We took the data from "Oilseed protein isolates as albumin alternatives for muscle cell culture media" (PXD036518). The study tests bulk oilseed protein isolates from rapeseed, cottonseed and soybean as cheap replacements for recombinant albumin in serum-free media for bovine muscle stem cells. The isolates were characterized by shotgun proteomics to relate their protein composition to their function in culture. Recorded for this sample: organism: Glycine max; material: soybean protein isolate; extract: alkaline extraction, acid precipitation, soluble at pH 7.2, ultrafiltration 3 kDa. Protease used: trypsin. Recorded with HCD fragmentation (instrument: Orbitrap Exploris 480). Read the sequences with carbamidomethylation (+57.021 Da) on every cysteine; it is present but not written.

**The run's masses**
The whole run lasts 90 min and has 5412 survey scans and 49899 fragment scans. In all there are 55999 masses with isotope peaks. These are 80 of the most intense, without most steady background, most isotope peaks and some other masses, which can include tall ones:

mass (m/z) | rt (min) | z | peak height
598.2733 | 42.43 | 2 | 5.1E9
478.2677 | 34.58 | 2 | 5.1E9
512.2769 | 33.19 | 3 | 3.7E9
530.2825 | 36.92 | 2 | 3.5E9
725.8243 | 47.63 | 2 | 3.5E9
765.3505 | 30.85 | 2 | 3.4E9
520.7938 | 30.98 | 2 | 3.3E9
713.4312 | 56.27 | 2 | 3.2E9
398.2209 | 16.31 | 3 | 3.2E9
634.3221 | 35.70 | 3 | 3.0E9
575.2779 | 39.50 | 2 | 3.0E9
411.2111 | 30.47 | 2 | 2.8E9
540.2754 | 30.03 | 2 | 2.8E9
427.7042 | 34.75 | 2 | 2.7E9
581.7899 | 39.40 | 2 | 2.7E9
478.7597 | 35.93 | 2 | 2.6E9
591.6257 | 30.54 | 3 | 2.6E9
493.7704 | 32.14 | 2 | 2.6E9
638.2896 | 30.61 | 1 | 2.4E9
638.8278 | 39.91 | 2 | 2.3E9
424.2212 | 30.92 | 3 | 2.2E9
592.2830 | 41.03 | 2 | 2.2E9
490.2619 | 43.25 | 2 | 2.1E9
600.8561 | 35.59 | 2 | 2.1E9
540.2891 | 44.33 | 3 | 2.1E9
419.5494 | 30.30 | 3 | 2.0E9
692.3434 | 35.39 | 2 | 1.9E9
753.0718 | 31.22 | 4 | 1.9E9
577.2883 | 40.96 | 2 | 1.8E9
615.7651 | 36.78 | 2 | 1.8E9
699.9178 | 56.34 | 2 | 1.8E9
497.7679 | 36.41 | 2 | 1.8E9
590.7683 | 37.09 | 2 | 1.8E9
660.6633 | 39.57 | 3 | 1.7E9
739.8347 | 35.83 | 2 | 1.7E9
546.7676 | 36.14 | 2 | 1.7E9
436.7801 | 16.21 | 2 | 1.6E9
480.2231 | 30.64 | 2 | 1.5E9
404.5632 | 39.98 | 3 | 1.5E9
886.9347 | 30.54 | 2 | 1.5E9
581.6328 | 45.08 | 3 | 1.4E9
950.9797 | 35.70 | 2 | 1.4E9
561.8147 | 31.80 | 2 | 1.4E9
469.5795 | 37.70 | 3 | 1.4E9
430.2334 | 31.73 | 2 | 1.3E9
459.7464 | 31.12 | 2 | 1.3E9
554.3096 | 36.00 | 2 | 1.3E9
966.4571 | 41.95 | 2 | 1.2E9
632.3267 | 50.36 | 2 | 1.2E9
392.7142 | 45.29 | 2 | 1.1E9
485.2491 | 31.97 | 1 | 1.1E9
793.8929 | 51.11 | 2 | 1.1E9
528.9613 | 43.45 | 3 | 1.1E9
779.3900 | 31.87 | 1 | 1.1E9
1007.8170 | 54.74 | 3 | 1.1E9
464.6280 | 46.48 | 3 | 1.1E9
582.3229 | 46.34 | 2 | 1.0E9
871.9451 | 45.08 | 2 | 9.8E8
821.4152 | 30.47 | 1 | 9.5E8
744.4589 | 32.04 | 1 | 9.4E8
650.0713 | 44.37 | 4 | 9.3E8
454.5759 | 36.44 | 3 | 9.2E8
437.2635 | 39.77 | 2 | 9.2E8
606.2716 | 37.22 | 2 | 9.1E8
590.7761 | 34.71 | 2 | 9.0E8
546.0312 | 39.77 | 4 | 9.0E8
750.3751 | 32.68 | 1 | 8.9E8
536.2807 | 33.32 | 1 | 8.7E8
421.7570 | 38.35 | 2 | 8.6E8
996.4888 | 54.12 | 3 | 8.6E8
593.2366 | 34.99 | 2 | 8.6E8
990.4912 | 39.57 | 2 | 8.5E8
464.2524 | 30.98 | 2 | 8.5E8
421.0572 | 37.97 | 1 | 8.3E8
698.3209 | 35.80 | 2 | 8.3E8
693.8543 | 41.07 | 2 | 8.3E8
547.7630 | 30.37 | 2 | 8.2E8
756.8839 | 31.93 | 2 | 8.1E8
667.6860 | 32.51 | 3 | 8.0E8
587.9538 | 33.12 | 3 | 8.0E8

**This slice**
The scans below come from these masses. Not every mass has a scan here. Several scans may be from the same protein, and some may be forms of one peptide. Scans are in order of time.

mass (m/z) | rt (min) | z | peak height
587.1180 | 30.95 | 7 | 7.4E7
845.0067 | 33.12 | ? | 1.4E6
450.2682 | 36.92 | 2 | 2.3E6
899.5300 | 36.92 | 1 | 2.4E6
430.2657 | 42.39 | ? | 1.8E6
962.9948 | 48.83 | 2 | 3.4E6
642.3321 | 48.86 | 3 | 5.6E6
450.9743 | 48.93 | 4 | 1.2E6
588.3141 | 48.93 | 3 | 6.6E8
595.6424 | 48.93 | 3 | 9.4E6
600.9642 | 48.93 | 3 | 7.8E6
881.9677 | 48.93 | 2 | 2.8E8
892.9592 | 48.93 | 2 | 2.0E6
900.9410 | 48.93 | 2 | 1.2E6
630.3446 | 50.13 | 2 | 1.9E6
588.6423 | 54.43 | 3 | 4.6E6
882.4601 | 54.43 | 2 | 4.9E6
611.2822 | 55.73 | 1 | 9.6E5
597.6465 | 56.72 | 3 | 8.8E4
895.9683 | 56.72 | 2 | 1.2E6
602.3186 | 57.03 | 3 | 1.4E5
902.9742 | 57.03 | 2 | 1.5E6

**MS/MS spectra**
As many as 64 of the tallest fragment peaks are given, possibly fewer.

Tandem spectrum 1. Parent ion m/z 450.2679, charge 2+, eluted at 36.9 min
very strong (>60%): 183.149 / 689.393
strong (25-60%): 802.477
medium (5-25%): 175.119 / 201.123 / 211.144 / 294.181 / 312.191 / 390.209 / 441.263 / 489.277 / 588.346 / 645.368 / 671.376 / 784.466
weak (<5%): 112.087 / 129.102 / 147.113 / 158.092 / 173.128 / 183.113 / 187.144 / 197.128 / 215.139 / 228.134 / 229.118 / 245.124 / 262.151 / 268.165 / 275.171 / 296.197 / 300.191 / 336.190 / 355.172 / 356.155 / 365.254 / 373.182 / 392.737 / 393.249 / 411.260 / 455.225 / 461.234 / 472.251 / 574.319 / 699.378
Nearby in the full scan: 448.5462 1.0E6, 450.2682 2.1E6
Annotation: 175.119 -> y1, 262.151 -> y2, 390.209 -> y3, 489.277 -> y4, 588.346 -> y5, 689.393 -> y6, 802.477 -> y7, 211.144 -> b2, 312.191 -> b3, 411.260 -> b4, 158.092 -> y1-NH3, 245.124 -> y2-NH3, 373.182 -> y3-NH3, 472.251 -> y4-NH3, 671.376 -> y6-H2O, 784.466 -> y7-H2O, 392.737 -> y7-H2O²⁺, 294.181 -> b3-H2O, 393.249 -> b4-H2O, 183.149 -> a2, 441.263 -> prec-H2O²⁺, 173.128 -> int TV-CO, 183.113 -> int TV-H2O, 187.144 -> int LT-CO, 197.128 -> int LT-H2O, 201.123 -> int TV, 215.139 -> int LT, 228.134 -> int VQ, 300.191 -> int TVV, 112.087 -> imm R-NH3
Putative IDs: {"PLTVVQSR": "99%"}

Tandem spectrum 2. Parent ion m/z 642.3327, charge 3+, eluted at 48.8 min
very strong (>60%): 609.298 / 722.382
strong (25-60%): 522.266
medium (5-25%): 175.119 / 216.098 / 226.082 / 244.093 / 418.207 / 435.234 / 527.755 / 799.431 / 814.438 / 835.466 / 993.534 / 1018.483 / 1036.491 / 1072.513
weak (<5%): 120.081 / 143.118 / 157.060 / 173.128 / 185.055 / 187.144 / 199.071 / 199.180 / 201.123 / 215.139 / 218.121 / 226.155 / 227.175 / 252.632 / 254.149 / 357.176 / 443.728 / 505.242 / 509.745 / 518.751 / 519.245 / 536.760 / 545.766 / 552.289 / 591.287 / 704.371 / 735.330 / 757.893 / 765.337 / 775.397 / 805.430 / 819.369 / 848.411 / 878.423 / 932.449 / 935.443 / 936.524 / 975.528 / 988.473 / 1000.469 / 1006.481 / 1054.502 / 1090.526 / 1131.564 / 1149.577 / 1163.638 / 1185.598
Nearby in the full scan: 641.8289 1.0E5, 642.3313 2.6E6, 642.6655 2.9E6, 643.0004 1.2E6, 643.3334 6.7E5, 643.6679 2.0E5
Annotation: 175.119 -> y1, 435.234 -> y3, 218.121 -> y3²⁺, 522.266 -> y4, 609.298 -> y5, 722.382 -> y6, 835.466 -> y7, 993.534 -> y9, 1163.638 -> y11, 244.093 -> b2, 357.176 -> b3, 819.369 -> b6, 932.449 -> b7, 1090.526 -> b9, 545.766 -> b9²⁺, 418.207 -> y3-NH3, 505.242 -> y4-NH3, 252.632 -> y4-H2O²⁺, 591.287 -> y5-H2O, 704.371 -> y6-H2O, 975.528 -> y9-H2O, 226.082 -> b2-H2O, 1072.513 -> b9-H2O, 536.760 -> b9-H2O²⁺, 1185.598 -> b10-H2O, 216.098 -> a2, 173.128 -> int IS-CO, 187.144 -> int TI-CO, 199.180 -> int II-CO, 201.123 -> int IS, 215.139 -> int TI, 227.175 -> int II
Putative IDs: {"NELDK[Hex]GIGTIISSPYR": "90%"}

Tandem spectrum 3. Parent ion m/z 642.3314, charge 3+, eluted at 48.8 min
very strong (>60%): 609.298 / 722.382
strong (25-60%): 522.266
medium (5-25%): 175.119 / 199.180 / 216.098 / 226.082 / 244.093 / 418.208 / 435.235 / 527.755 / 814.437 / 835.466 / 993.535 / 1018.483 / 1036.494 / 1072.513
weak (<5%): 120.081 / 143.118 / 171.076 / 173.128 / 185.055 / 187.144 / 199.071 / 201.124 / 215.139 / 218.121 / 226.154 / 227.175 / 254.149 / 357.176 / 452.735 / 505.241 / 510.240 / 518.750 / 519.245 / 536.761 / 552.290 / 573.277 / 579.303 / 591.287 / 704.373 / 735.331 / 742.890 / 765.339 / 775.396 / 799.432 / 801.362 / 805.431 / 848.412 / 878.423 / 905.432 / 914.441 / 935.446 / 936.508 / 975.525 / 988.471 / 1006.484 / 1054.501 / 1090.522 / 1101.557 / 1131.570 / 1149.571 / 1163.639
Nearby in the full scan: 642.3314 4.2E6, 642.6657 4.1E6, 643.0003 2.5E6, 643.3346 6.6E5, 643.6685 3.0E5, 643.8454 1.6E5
The same precursor as scan 2 and at about the same time. The peaks in common include that scan's y3, y3²⁺, y4, y5, y6, y7, y9 and y11.
Annotation: 175.119 -> y1, 435.235 -> y3, 218.121 -> y3²⁺, 522.266 -> y4, 609.298 -> y5, 722.382 -> y6, 835.466 -> y7, 936.508 -> y8, 993.535 -> y9, 1163.639 -> y11, 244.093 -> b2, 357.176 -> b3, 1090.522 -> b9, 418.208 -> y3-NH3, 505.241 -> y4-NH3, 591.287 -> y5-H2O, 704.373 -> y6-H2O, 975.525 -> y9-H2O, 226.082 -> b2-H2O, 801.362 -> b6-H2O, 914.441 -> b7-H2O, 1072.513 -> b9-H2O, 536.761 -> b9-H2O²⁺, 216.098 -> a2, 173.128 -> int IS-CO, 187.144 -> int TI-CO, 199.180 -> int II-CO, 201.124 -> int IS, 215.139 -> int TI, 227.175 -> int II
Putative IDs: {"NELDK[Hex]GIGTIISSPYR": "90%"}

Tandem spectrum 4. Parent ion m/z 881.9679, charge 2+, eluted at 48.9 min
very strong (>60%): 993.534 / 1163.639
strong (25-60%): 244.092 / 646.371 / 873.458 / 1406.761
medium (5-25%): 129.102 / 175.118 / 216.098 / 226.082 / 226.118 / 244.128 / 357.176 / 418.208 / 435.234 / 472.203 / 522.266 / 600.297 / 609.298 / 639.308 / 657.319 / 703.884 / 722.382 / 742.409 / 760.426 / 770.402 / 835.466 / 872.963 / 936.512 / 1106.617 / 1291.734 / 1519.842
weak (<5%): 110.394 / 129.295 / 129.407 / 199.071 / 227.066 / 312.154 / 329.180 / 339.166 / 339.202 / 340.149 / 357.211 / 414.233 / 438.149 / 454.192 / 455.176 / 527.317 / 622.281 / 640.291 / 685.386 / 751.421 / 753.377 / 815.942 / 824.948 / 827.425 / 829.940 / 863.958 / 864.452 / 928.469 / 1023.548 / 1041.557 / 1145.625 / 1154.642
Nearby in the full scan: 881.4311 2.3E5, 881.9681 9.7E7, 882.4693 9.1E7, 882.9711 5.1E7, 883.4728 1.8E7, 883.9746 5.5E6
Relative to scan 3, the neutral mass is about 162.05 Da lighter. The peaks in common include that scan's y3, y4, y5, y6, y7, y8, y9 and y11. Moved by the same mass: scan 3's b9 to 928.469.
Annotation: 175.118 -> y1, 435.234 -> y3, 522.266 -> y4, 609.298 -> y5, 722.382 -> y6, 835.466 -> y7, 936.512 -> y8, 993.534 -> y9, 1106.617 -> y10, 1163.639 -> y11, 1291.734 -> y12, 646.371 -> y12²⁺, 1406.761 -> y13, 703.884 -> y13²⁺, 1519.842 -> y14, 760.426 -> y14²⁺, 824.948 -> y15²⁺, 244.092 -> b2, 357.176 -> b3, 472.203 -> b4, 600.297 -> b5, 657.319 -> b6, 770.402 -> b7, 827.425 -> b8, 928.469 -> b9, 1041.557 -> b10, 1154.642 -> b11, 418.208 -> y3-NH3, 1145.625 -> y11-H2O, 751.421 -> y14-H2O²⁺, 815.942 -> y15-H2O²⁺, 226.082 -> b2-H2O, 227.066 -> b2-NH3, 339.166 -> b3-H2O, 340.149 -> b3-NH3, 454.192 -> b4-H2O, 455.176 -> b4-NH3, 639.308 -> b6-H2O, 640.291 -> b6-NH3, 753.377 -> b7-NH3, 1023.548 -> b10-H2O, 216.098 -> a2, 329.180 -> a3, 742.409 -> a7, 872.963 -> prec-H2O²⁺, 873.458 -> prec-NH3²⁺, 244.128 -> int DK, 357.211 -> int LDK, 414.233 -> int LDKG
Putative IDs: {"NELDKGIGTIISSPYR": "99%"}

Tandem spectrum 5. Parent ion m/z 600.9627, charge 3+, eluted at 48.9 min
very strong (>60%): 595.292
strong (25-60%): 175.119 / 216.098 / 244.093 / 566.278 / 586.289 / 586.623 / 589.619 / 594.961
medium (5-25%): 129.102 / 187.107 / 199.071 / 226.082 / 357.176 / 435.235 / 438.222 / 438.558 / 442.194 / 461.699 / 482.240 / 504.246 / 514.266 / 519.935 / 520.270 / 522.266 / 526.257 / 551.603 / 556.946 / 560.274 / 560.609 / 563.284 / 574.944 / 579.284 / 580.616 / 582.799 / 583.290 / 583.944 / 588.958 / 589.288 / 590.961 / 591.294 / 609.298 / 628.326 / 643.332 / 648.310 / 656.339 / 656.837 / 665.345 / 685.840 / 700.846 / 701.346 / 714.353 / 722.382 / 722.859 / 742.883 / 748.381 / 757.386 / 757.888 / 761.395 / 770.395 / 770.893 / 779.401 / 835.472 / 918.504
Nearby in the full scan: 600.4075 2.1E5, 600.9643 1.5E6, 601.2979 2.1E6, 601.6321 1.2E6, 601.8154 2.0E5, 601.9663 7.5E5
Against scan 4, the neutral mass is about 37.95 Da heavier. The peaks in common include scan 4's b2, b3, y1, y3, y4, y5, y6 and y7. Shifted by that mass, divided by the ion's charge: that scan's y13²⁺ to 722.859, y14²⁺ to 779.401.
Annotation: 175.119 -> y1, 435.235 -> y3, 522.266 -> y4, 609.298 -> y5, 722.382 -> y6, 835.472 -> y7, 722.859 -> y13²⁺, 482.240 -> y13³⁺, 779.401 -> y14²⁺, 519.935 -> y14³⁺, 244.093 -> b2, 357.176 -> b3, 591.294 -> y5-H2O, 918.504 -> y8-H2O, 770.395 -> y14-H2O²⁺, 770.893 -> y14-NH3²⁺, 226.082 -> b2-H2O, 216.098 -> a2, 594.961 -> prec-H2O³⁺, 595.292 -> prec-NH3³⁺, 520.270 -> y14³⁺ iso1
Putative IDs: {"NELDKGIGTIISSPYR + a calcium ion in place of two protons (+37.947 Da) (site open)": "90%"}

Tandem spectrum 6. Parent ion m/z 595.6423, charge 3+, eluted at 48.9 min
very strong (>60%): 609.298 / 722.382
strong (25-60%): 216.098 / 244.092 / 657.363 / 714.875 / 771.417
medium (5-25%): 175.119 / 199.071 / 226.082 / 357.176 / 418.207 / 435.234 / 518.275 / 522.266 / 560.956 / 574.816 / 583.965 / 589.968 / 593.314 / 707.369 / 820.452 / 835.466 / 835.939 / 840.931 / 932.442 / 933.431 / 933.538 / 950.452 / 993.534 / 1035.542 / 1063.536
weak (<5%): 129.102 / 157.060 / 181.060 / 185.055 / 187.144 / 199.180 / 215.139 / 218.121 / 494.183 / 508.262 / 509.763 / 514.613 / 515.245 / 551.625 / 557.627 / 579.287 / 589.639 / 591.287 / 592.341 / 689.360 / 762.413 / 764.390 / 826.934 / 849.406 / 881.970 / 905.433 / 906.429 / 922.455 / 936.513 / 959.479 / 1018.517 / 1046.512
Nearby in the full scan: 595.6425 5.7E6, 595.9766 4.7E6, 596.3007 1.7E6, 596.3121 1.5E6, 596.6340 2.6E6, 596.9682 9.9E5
Relative to scan 4, the neutral mass is about 21.98 Da heavier. The peaks in common include that scan's y1, y3, y4, y5, y6, y7, y8 and y9. Moved by the same mass, divided by the ion's charge: that scan's b4 to 494.183, b8 to 849.406, b9 to 950.452, b10 to 1063.536, y13²⁺ to 714.875.
Annotation: 175.119 -> y1, 435.234 -> y3, 218.121 -> y3²⁺, 522.266 -> y4, 609.298 -> y5, 722.382 -> y6, 835.466 -> y7, 936.513 -> y8, 993.534 -> y9, 714.875 -> y13²⁺, 771.417 -> y14²⁺, 514.613 -> y14³⁺, 835.939 -> y15²⁺, 557.627 -> y15³⁺, 244.092 -> b2, 357.176 -> b3, 494.183 -> b4, 849.406 -> b8, 950.452 -> b9, 1063.536 -> b10, 418.207 -> y3-NH3, 591.287 -> y5-H2O, 762.413 -> y14-H2O²⁺, 826.934 -> y15-H2O²⁺, 226.082 -> b2-H2O, 932.442 -> b9-H2O, 933.431 -> b9-NH3, 1046.512 -> b10-NH3, 216.098 -> a2, 922.455 -> a9, 1035.542 -> a10, 589.639 -> prec-H2O³⁺, 589.968 -> prec-NH3³⁺, 187.144 -> int TI-CO, 215.139 -> int TI
Putative IDs: {"NELDKGIGTIISSPYR + a sodium ion in place of a proton (+21.982 Da) (site open)": "90%"}

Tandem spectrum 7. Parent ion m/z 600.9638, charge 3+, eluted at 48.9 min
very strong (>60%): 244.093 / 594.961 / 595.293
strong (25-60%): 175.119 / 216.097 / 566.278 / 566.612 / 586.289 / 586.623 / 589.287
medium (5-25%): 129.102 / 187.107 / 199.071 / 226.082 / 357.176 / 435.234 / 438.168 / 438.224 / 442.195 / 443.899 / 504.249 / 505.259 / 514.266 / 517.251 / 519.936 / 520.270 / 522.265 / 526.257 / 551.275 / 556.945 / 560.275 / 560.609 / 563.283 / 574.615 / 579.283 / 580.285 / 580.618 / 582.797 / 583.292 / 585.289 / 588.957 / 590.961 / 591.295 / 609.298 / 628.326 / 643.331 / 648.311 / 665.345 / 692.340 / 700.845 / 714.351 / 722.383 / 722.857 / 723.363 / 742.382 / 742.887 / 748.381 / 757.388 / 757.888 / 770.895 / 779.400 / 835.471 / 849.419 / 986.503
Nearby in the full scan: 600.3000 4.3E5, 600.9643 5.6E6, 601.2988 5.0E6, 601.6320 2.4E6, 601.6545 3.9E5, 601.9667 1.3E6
The same precursor as scan 5 and at about the same time. The peaks in common include that scan's y3, y4, y5, y6, y7, y13²⁺, y14²⁺ and y14³⁺.
Annotation: 175.119 -> y1, 435.234 -> y3, 522.265 -> y4, 609.298 -> y5, 722.383 -> y6, 835.471 -> y7, 722.857 -> y13²⁺, 779.400 -> y14²⁺, 519.936 -> y14³⁺, 244.093 -> b2, 357.176 -> b3, 714.351 -> y13-NH3²⁺, 226.082 -> b2-H2O, 216.097 -> a2, 594.961 -> prec-H2O³⁺, 595.293 -> prec-NH3³⁺, 520.270 -> y14³⁺ iso1, 723.363 -> y13²⁺ iso1
Putative IDs: {"NELDKGIGTIISSPYR + a calcium ion in place of two protons (+37.947 Da) (site open)": "90%"}

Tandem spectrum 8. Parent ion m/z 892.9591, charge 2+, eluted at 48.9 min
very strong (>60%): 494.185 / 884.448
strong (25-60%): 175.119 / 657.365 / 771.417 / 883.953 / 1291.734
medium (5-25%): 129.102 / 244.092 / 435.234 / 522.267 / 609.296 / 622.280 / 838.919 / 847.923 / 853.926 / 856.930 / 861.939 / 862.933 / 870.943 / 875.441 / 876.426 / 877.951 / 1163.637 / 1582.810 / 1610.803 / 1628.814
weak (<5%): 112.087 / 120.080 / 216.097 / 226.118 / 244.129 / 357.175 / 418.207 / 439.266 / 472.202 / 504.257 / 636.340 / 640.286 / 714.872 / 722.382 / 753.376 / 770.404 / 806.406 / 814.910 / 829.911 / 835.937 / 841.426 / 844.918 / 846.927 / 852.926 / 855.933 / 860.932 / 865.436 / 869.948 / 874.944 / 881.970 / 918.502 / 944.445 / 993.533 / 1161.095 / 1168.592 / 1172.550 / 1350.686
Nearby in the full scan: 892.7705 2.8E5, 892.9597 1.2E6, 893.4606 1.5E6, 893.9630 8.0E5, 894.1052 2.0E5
The same neutral mass as scan 6, at another charge and at about the same time. Shared peaks include scan 6's y3, y4, y5, y6, y9, y13²⁺, y14²⁺ and y15²⁺.
Annotation: 175.119 -> y1, 435.234 -> y3, 522.267 -> y4, 609.296 -> y5, 722.382 -> y6, 993.533 -> y9, 1163.637 -> y11, 1291.734 -> y12, 714.872 -> y13²⁺, 771.417 -> y14²⁺, 835.937 -> y15²⁺, 244.092 -> b2, 357.175 -> b3, 494.185 -> b4, 622.280 -> b5, 1350.686 -> b13, 1610.803 -> b15, 418.207 -> y3-NH3, 504.257 -> y4-H2O, 918.502 -> y8-H2O, 216.097 -> a2, 1582.810 -> a15, 883.953 -> prec-H2O²⁺, 884.448 -> prec-NH3²⁺, 112.087 -> imm R-NH3
Putative IDs: {"NELDKGIGTIISSPYR with a sodium ion in place of a proton (+21.982 Da); the site is not settled": "90%"}

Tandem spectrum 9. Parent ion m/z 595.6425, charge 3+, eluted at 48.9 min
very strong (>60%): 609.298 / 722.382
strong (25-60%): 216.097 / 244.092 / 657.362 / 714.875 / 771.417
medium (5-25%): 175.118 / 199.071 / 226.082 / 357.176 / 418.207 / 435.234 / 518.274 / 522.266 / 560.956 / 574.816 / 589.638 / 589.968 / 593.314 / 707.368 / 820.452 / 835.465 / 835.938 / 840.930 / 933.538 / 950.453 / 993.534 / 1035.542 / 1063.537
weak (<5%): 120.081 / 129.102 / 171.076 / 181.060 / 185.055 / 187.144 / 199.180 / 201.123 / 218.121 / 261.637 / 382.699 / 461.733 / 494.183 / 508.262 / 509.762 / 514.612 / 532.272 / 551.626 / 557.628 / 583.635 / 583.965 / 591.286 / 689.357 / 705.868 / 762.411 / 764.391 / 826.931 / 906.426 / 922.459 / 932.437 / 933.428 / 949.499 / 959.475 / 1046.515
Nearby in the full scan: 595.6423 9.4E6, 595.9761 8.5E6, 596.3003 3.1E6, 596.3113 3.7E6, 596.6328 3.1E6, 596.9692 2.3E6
The same precursor as scan 6 and at about the same time. The peaks in common include scan 6's y6, y7, y9, y13²⁺, y14²⁺, y14³⁺, y15²⁺ and y15³⁺.
Annotation: 175.118 -> y1, 435.234 -> y3, 218.121 -> y3²⁺, 522.266 -> y4, 261.637 -> y4²⁺, 609.298 -> y5, 722.382 -> y6, 835.465 -> y7, 993.534 -> y9, 714.875 -> y13²⁺, 771.417 -> y14²⁺, 514.612 -> y14³⁺, 835.938 -> y15²⁺, 557.628 -> y15³⁺, 244.092 -> b2, 357.176 -> b3, 494.183 -> b4, 950.453 -> b9, 1063.537 -> b10, 532.272 -> b10²⁺, 418.207 -> y3-NH3, 591.286 -> y5-H2O, 705.868 -> y13-H2O²⁺, 762.411 -> y14-H2O²⁺, 826.931 -> y15-H2O²⁺, 226.082 -> b2-H2O, 932.437 -> b9-H2O, 933.428 -> b9-NH3, 1046.515 -> b10-NH3, 216.097 -> a2, 922.459 -> a9, 1035.542 -> a10, 589.638 -> prec-H2O³⁺, 589.968 -> prec-NH3³⁺, 201.123 -> int IS
Putative IDs: {"NELDKGIGTIISSPYR and a sodium ion in place of a proton (+21.982 Da), position not fixed by the fragments": "90%"}

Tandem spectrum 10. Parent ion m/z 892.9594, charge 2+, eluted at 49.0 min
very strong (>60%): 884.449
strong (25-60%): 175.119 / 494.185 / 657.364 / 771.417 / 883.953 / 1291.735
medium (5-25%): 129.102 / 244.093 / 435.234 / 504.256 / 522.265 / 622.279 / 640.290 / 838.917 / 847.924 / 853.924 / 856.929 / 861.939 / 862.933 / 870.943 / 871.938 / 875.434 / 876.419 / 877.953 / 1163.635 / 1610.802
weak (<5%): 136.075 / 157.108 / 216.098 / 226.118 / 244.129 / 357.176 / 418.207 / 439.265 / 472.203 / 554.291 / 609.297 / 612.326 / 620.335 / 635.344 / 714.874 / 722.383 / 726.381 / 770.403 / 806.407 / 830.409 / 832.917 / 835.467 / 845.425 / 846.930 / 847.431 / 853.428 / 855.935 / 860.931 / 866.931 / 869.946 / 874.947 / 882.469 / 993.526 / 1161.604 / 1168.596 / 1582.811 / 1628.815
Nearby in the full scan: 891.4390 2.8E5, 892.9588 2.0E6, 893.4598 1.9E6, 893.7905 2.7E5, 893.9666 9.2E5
Same precursor as scan 8 and at about the same time. Recurring here: scan 8's y4, y5, y6, y9, y11, y12, y13²⁺ and y14²⁺.
Annotation: 175.119 -> y1, 435.234 -> y3, 522.265 -> y4, 609.297 -> y5, 722.383 -> y6, 835.467 -> y7, 993.526 -> y9, 1163.635 -> y11, 1291.735 -> y12, 714.874 -> y13²⁺, 771.417 -> y14²⁺, 244.093 -> b2, 357.176 -> b3, 494.185 -> b4, 622.279 -> b5, 1610.802 -> b15, 157.108 -> y1-H2O, 418.207 -> y3-NH3, 504.256 -> y4-H2O, 216.098 -> a2, 1582.811 -> a15, 883.953 -> prec-H2O²⁺, 884.449 -> prec-NH3²⁺, 136.075 -> imm Y
Putative IDs: {"NELDKGIGTIISSPYR, carrying a sodium ion in place of a proton (+21.982 Da) at an undetermined site": "90%"}

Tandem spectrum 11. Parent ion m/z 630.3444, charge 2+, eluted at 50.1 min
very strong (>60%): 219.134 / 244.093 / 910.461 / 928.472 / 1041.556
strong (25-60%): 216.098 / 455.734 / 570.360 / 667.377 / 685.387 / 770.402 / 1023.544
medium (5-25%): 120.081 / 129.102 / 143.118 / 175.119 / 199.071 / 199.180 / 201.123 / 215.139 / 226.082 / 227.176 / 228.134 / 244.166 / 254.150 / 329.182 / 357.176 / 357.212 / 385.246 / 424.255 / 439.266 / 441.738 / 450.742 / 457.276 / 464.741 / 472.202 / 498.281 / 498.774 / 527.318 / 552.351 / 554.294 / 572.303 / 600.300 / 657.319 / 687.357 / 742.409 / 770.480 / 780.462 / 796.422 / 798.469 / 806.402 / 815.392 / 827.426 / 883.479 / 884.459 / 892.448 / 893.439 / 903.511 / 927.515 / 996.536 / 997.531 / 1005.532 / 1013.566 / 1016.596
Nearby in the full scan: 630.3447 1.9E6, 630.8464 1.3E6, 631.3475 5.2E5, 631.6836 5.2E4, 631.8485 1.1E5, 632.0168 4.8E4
Compared with scan 4, this peptide measures about 503.25 Da lighter. The peaks in common include scan 4's b3, b4, b5, b6, b7, b8, b9 and b10. Shifted by that mass: scan 4's y6 to 219.134 (y2 here), y13 to 903.511 (y9 here), y14 to 1016.596 (y10 here).
Annotation: 219.134 -> y2, 903.511 -> y9, 1016.596 -> y10, 244.093 -> b2, 357.176 -> b3, 472.202 -> b4, 600.300 -> b5, 657.319 -> b6, 770.402 -> b7, 827.426 -> b8, 928.472 -> b9, 464.741 -> b9²⁺, 1041.556 -> b10, 201.123 -> y2-H2O, 770.480 -> y8-H2O, 226.082 -> b2-H2O, 910.461 -> b9-H2O, 455.734 -> b9-H2O²⁺, 1023.544 -> b10-H2O, 216.098 -> a2, 329.182 -> a3, 572.303 -> a5, 742.409 -> a7, 1013.566 -> a10, 199.180 -> int II-CO, 215.139 -> int TI, 227.176 -> int II, 228.134 -> int GIG, 357.212 -> int LDK, 385.246 -> int IGTI
Putative IDs: {"NELDKGIGTIIS": "99%"}

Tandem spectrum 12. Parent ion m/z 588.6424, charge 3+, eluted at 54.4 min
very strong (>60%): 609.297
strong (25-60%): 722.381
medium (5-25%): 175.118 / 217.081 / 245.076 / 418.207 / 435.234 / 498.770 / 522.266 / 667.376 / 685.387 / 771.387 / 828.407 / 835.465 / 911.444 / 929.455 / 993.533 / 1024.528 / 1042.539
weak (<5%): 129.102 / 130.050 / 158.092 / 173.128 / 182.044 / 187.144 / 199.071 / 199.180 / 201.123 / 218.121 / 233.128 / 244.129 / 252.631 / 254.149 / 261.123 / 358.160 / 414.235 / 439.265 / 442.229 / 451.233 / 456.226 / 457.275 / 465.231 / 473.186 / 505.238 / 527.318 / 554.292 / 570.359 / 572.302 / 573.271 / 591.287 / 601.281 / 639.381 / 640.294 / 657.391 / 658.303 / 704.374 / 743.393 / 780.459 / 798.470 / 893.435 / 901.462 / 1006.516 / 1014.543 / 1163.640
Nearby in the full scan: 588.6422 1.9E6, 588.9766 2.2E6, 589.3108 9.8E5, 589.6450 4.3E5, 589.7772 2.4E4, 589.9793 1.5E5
Against scan 4, the neutral mass is about 0.98 Da heavier. Recurring here: scan 4's y1, y3, y4, y5, y6, y7, y9 and y11. Shifted by that mass: that scan's b2 to 245.076, b3 to 358.160, b4 to 473.186, b5 to 601.281, b6 to 658.303.
Annotation: 175.118 -> y1, 435.234 -> y3, 218.121 -> y3²⁺, 522.266 -> y4, 609.297 -> y5, 722.381 -> y6, 835.465 -> y7, 993.533 -> y9, 1163.640 -> y11, 245.076 -> b2, 358.160 -> b3, 473.186 -> b4, 601.281 -> b5, 658.303 -> b6, 771.387 -> b7, 828.407 -> b8, 929.455 -> b9, 465.231 -> b9²⁺, 1042.539 -> b10, 158.092 -> y1-NH3, 418.207 -> y3-NH3, 505.238 -> y4-NH3, 252.631 -> y4-H2O²⁺, 591.287 -> y5-H2O, 704.374 -> y6-H2O, 640.294 -> b6-H2O, 911.444 -> b9-H2O, 456.226 -> b9-H2O²⁺, 1024.528 -> b10-H2O, 217.081 -> a2, 743.393 -> a7, 901.462 -> a9, 1014.543 -> a10, 173.128 -> int IS-CO, 201.123 -> int IS, 233.128 -> int PY-CO, 244.129 -> int DK, 261.123 -> int PY, 414.235 -> int LDKG
Putative IDs: {"N[Deamidated]ELDKGIGTIISSPYR": "99%"}

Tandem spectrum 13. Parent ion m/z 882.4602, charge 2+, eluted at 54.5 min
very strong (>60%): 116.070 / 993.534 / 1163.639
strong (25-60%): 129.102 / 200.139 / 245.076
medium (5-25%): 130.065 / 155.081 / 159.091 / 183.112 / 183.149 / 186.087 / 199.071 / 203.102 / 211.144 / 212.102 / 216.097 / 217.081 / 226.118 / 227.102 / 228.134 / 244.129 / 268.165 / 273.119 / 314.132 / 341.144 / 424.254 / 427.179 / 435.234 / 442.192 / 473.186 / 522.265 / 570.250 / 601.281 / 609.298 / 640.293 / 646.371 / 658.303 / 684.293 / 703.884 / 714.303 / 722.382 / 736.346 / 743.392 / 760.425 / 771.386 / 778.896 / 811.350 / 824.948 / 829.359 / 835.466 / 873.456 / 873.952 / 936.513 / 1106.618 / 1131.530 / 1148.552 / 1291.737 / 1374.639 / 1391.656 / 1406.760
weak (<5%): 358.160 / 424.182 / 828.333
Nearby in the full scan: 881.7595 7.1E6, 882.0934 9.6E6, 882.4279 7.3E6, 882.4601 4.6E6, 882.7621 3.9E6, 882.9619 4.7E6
The same neutral mass as scan 12, at another charge and at about the same time. The peaks in common include that scan's b7, y3, y4, y5, y6, y7, y9 and y11.
Annotation: 435.234 -> y3, 522.265 -> y4, 609.298 -> y5, 722.382 -> y6, 835.466 -> y7, 936.513 -> y8, 993.534 -> y9, 1106.618 -> y10, 1163.639 -> y11, 1291.737 -> y12, 646.371 -> y12²⁺, 1406.760 -> y13, 703.884 -> y13²⁺, 760.425 -> y14²⁺, 824.948 -> y15²⁺, 245.076 -> b2, 358.160 -> b3, 473.186 -> b4, 601.281 -> b5, 658.303 -> b6, 771.386 -> b7, 640.293 -> b6-H2O, 217.081 -> a2, 743.392 -> a7, 873.456 -> prec-H2O²⁺, 873.952 -> prec-NH3²⁺, 228.134 -> int GIG, 244.129 -> int DK
Putative IDs: {"N[Deamidated]ELDKGIGTIISSPYR": "99%"}

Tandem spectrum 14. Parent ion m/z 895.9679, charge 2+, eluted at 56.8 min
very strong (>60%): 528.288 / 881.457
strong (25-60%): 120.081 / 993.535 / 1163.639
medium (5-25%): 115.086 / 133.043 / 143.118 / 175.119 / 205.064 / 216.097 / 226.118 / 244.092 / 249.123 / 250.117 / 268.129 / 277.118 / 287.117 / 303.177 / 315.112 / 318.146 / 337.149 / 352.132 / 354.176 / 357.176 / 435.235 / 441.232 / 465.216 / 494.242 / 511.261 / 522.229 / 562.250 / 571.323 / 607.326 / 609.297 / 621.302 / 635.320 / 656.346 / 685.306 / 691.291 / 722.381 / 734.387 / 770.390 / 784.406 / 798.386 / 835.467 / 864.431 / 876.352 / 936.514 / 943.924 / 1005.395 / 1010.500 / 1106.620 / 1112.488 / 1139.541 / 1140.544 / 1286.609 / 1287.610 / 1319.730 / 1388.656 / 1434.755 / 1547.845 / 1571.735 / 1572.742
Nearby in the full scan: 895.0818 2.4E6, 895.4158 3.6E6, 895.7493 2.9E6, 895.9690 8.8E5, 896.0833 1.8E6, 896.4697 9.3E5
Compared with scan 4, the neutral mass is about 28.00 Da heavier. Shared peaks include scan 4's y3, y5, y6, y7, y8, y9, y10 and y11. Moved by the same mass: that scan's y12 to 1319.730, y13 to 1434.755, y14 to 1547.845.
Annotation: 175.119 -> y1, 435.235 -> y3, 609.297 -> y5, 722.381 -> y6, 835.467 -> y7, 936.514 -> y8, 993.535 -> y9, 1106.620 -> y10, 1163.639 -> y11, 1319.730 -> y12, 1434.755 -> y13, 1547.845 -> y14, 244.092 -> b2, 357.176 -> b3, 216.097 -> a2
Putative IDs: {"NELDK[Formyl]GIGTIISSPYR": "90%"}

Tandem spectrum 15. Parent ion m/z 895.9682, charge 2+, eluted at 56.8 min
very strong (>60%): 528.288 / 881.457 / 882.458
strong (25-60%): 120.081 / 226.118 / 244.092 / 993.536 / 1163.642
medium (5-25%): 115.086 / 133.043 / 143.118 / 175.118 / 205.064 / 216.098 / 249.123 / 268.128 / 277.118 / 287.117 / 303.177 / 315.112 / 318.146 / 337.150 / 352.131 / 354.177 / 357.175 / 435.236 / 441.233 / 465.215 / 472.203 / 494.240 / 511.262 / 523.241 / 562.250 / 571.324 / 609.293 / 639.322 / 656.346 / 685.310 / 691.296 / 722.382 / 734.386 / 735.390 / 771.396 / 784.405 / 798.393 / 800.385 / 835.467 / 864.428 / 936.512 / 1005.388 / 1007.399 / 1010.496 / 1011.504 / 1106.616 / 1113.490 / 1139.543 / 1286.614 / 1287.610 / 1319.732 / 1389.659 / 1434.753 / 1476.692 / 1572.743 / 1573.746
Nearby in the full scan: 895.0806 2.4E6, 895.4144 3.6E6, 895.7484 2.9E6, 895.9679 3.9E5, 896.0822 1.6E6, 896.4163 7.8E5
Same precursor as scan 14 and at about the same time. The peaks in common include scan 14's y6, y7, y8, y9, y10, y11, y12 and y13.
Annotation: 175.118 -> y1, 435.236 -> y3, 609.293 -> y5, 722.382 -> y6, 835.467 -> y7, 936.512 -> y8, 993.536 -> y9, 1106.616 -> y10, 1163.642 -> y11, 1319.732 -> y12, 1434.753 -> y13, 244.092 -> b2, 357.175 -> b3, 472.203 -> b4, 685.310 -> b6, 798.393 -> b7, 800.385 -> b15-NH3²⁺, 216.098 -> a2
Putative IDs: {"NELDK[Formyl]GIGTIISSPYR": "90%"}

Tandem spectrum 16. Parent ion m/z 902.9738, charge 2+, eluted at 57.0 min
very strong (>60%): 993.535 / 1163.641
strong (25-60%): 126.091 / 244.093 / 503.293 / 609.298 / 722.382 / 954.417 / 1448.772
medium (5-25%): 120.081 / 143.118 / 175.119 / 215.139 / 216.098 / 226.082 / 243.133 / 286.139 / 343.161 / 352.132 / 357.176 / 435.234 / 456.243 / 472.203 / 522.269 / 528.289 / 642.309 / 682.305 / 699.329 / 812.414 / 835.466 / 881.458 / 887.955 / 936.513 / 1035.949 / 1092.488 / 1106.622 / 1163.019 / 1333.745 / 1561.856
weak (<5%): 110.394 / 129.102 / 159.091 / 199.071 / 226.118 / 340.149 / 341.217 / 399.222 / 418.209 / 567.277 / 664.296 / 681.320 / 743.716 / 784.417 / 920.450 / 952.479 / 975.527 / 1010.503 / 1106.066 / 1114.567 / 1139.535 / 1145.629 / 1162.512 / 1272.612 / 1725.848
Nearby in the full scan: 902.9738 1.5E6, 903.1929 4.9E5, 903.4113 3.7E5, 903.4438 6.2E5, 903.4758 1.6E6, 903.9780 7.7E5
Relative to scan 4, this peptide measures about 42.01 Da heavier. Recurring here: that scan's y4, y5, y6, y7, y8, y9, y10 and y11. Shifted by that mass: that scan's b5 to 642.309, b6 to 699.329, b7 to 812.414, y12 to 1333.745, y13 to 1448.772.
Annotation: 175.119 -> y1, 435.234 -> y3, 522.269 -> y4, 609.298 -> y5, 722.382 -> y6, 835.466 -> y7, 936.513 -> y8, 993.535 -> y9, 1106.622 -> y10, 1163.641 -> y11, 1333.745 -> y12, 1448.772 -> y13, 1561.856 -> y14, 244.093 -> b2, 357.176 -> b3, 472.203 -> b4, 642.309 -> b5, 699.329 -> b6, 812.414 -> b7, 418.209 -> y3-NH3, 975.527 -> y9-H2O, 1145.629 -> y11-H2O, 226.082 -> b2-H2O, 340.149 -> b3-NH3, 681.320 -> b6-H2O, 682.305 -> b6-NH3, 952.479 -> b9-H2O, 216.098 -> a2, 784.417 -> a7, 215.139 -> int TI, 243.133 -> int EL, 286.139 -> int DK[Acetyl], 341.217 -> int K[Acetyl]GI, 343.161 -> int DK[Acetyl]G, 399.222 -> int LDK[Acetyl], 456.243 -> int LDK[Acetyl]G, 126.091 -> imm K(ac)-NH3, 143.118 -> imm K(ac)
Putative IDs: {"NELDK[Acetyl]GIGTIISSPYR": "90%"}

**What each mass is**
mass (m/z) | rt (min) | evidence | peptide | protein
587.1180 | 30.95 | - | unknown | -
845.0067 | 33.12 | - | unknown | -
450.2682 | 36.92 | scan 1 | PLTVVQSR | KTI3 (or a close relative)
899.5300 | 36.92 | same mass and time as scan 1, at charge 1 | PLTVVQSR | KTI3 (or a close relative)
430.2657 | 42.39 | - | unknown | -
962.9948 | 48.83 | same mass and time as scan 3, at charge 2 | NELDK[Hex]GIGTIISSPYR | KTI3
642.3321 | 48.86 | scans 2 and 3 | NELDK[Hex]GIGTIISSPYR | KTI3
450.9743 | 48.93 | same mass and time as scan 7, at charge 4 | NELDKGIGTIISSPYR with a calcium ion in place of two protons (+37.947 Da); the site is not settled | KTI3
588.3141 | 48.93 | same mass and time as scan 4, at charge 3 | NELDKGIGTIISSPYR | KTI3
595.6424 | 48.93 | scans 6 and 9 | NELDKGIGTIISSPYR with a sodium ion in place of a proton (+21.982 Da) (unlocalised) | KTI3
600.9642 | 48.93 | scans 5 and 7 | NELDKGIGTIISSPYR + a calcium ion in place of two protons (+37.947 Da) (site open) | KTI3
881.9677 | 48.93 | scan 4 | NELDKGIGTIISSPYR | KTI3
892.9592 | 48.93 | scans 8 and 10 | NELDKGIGTIISSPYR, carrying a sodium ion in place of a proton (+21.982 Da) at an undetermined site | KTI3
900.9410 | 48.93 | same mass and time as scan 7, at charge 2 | NELDKGIGTIISSPYR, carrying a calcium ion in place of two protons (+37.947 Da) at an undetermined site | KTI3
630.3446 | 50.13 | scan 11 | NELDKGIGTIIS | KTI3 (or a close relative)
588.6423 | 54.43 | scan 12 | N[Deamidated]ELDKGIGTIISSPYR | KTI3
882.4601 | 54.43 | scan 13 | N[Deamidated]ELDKGIGTIISSPYR | KTI3
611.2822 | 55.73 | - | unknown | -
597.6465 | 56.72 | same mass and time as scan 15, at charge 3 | NELDK[Formyl]GIGTIISSPYR | KTI3
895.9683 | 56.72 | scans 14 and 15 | NELDK[Formyl]GIGTIISSPYR | KTI3
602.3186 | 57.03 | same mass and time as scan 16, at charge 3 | NELDK[Acetyl]GIGTIISSPYR | KTI3
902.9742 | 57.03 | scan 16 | NELDK[Acetyl]GIGTIISSPYR | KTI3

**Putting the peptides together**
- Scans 1, 2, 3, 4, 5, 6, 7, 8, 9, 10, 11, 12, 13, 14, 15 and 16: 3 peptides of Trypsin inhibitor A (KTI3, P01070). These scans cover residues 64-87 of its 216 residues. 2 of the peptides could also come from a close relative.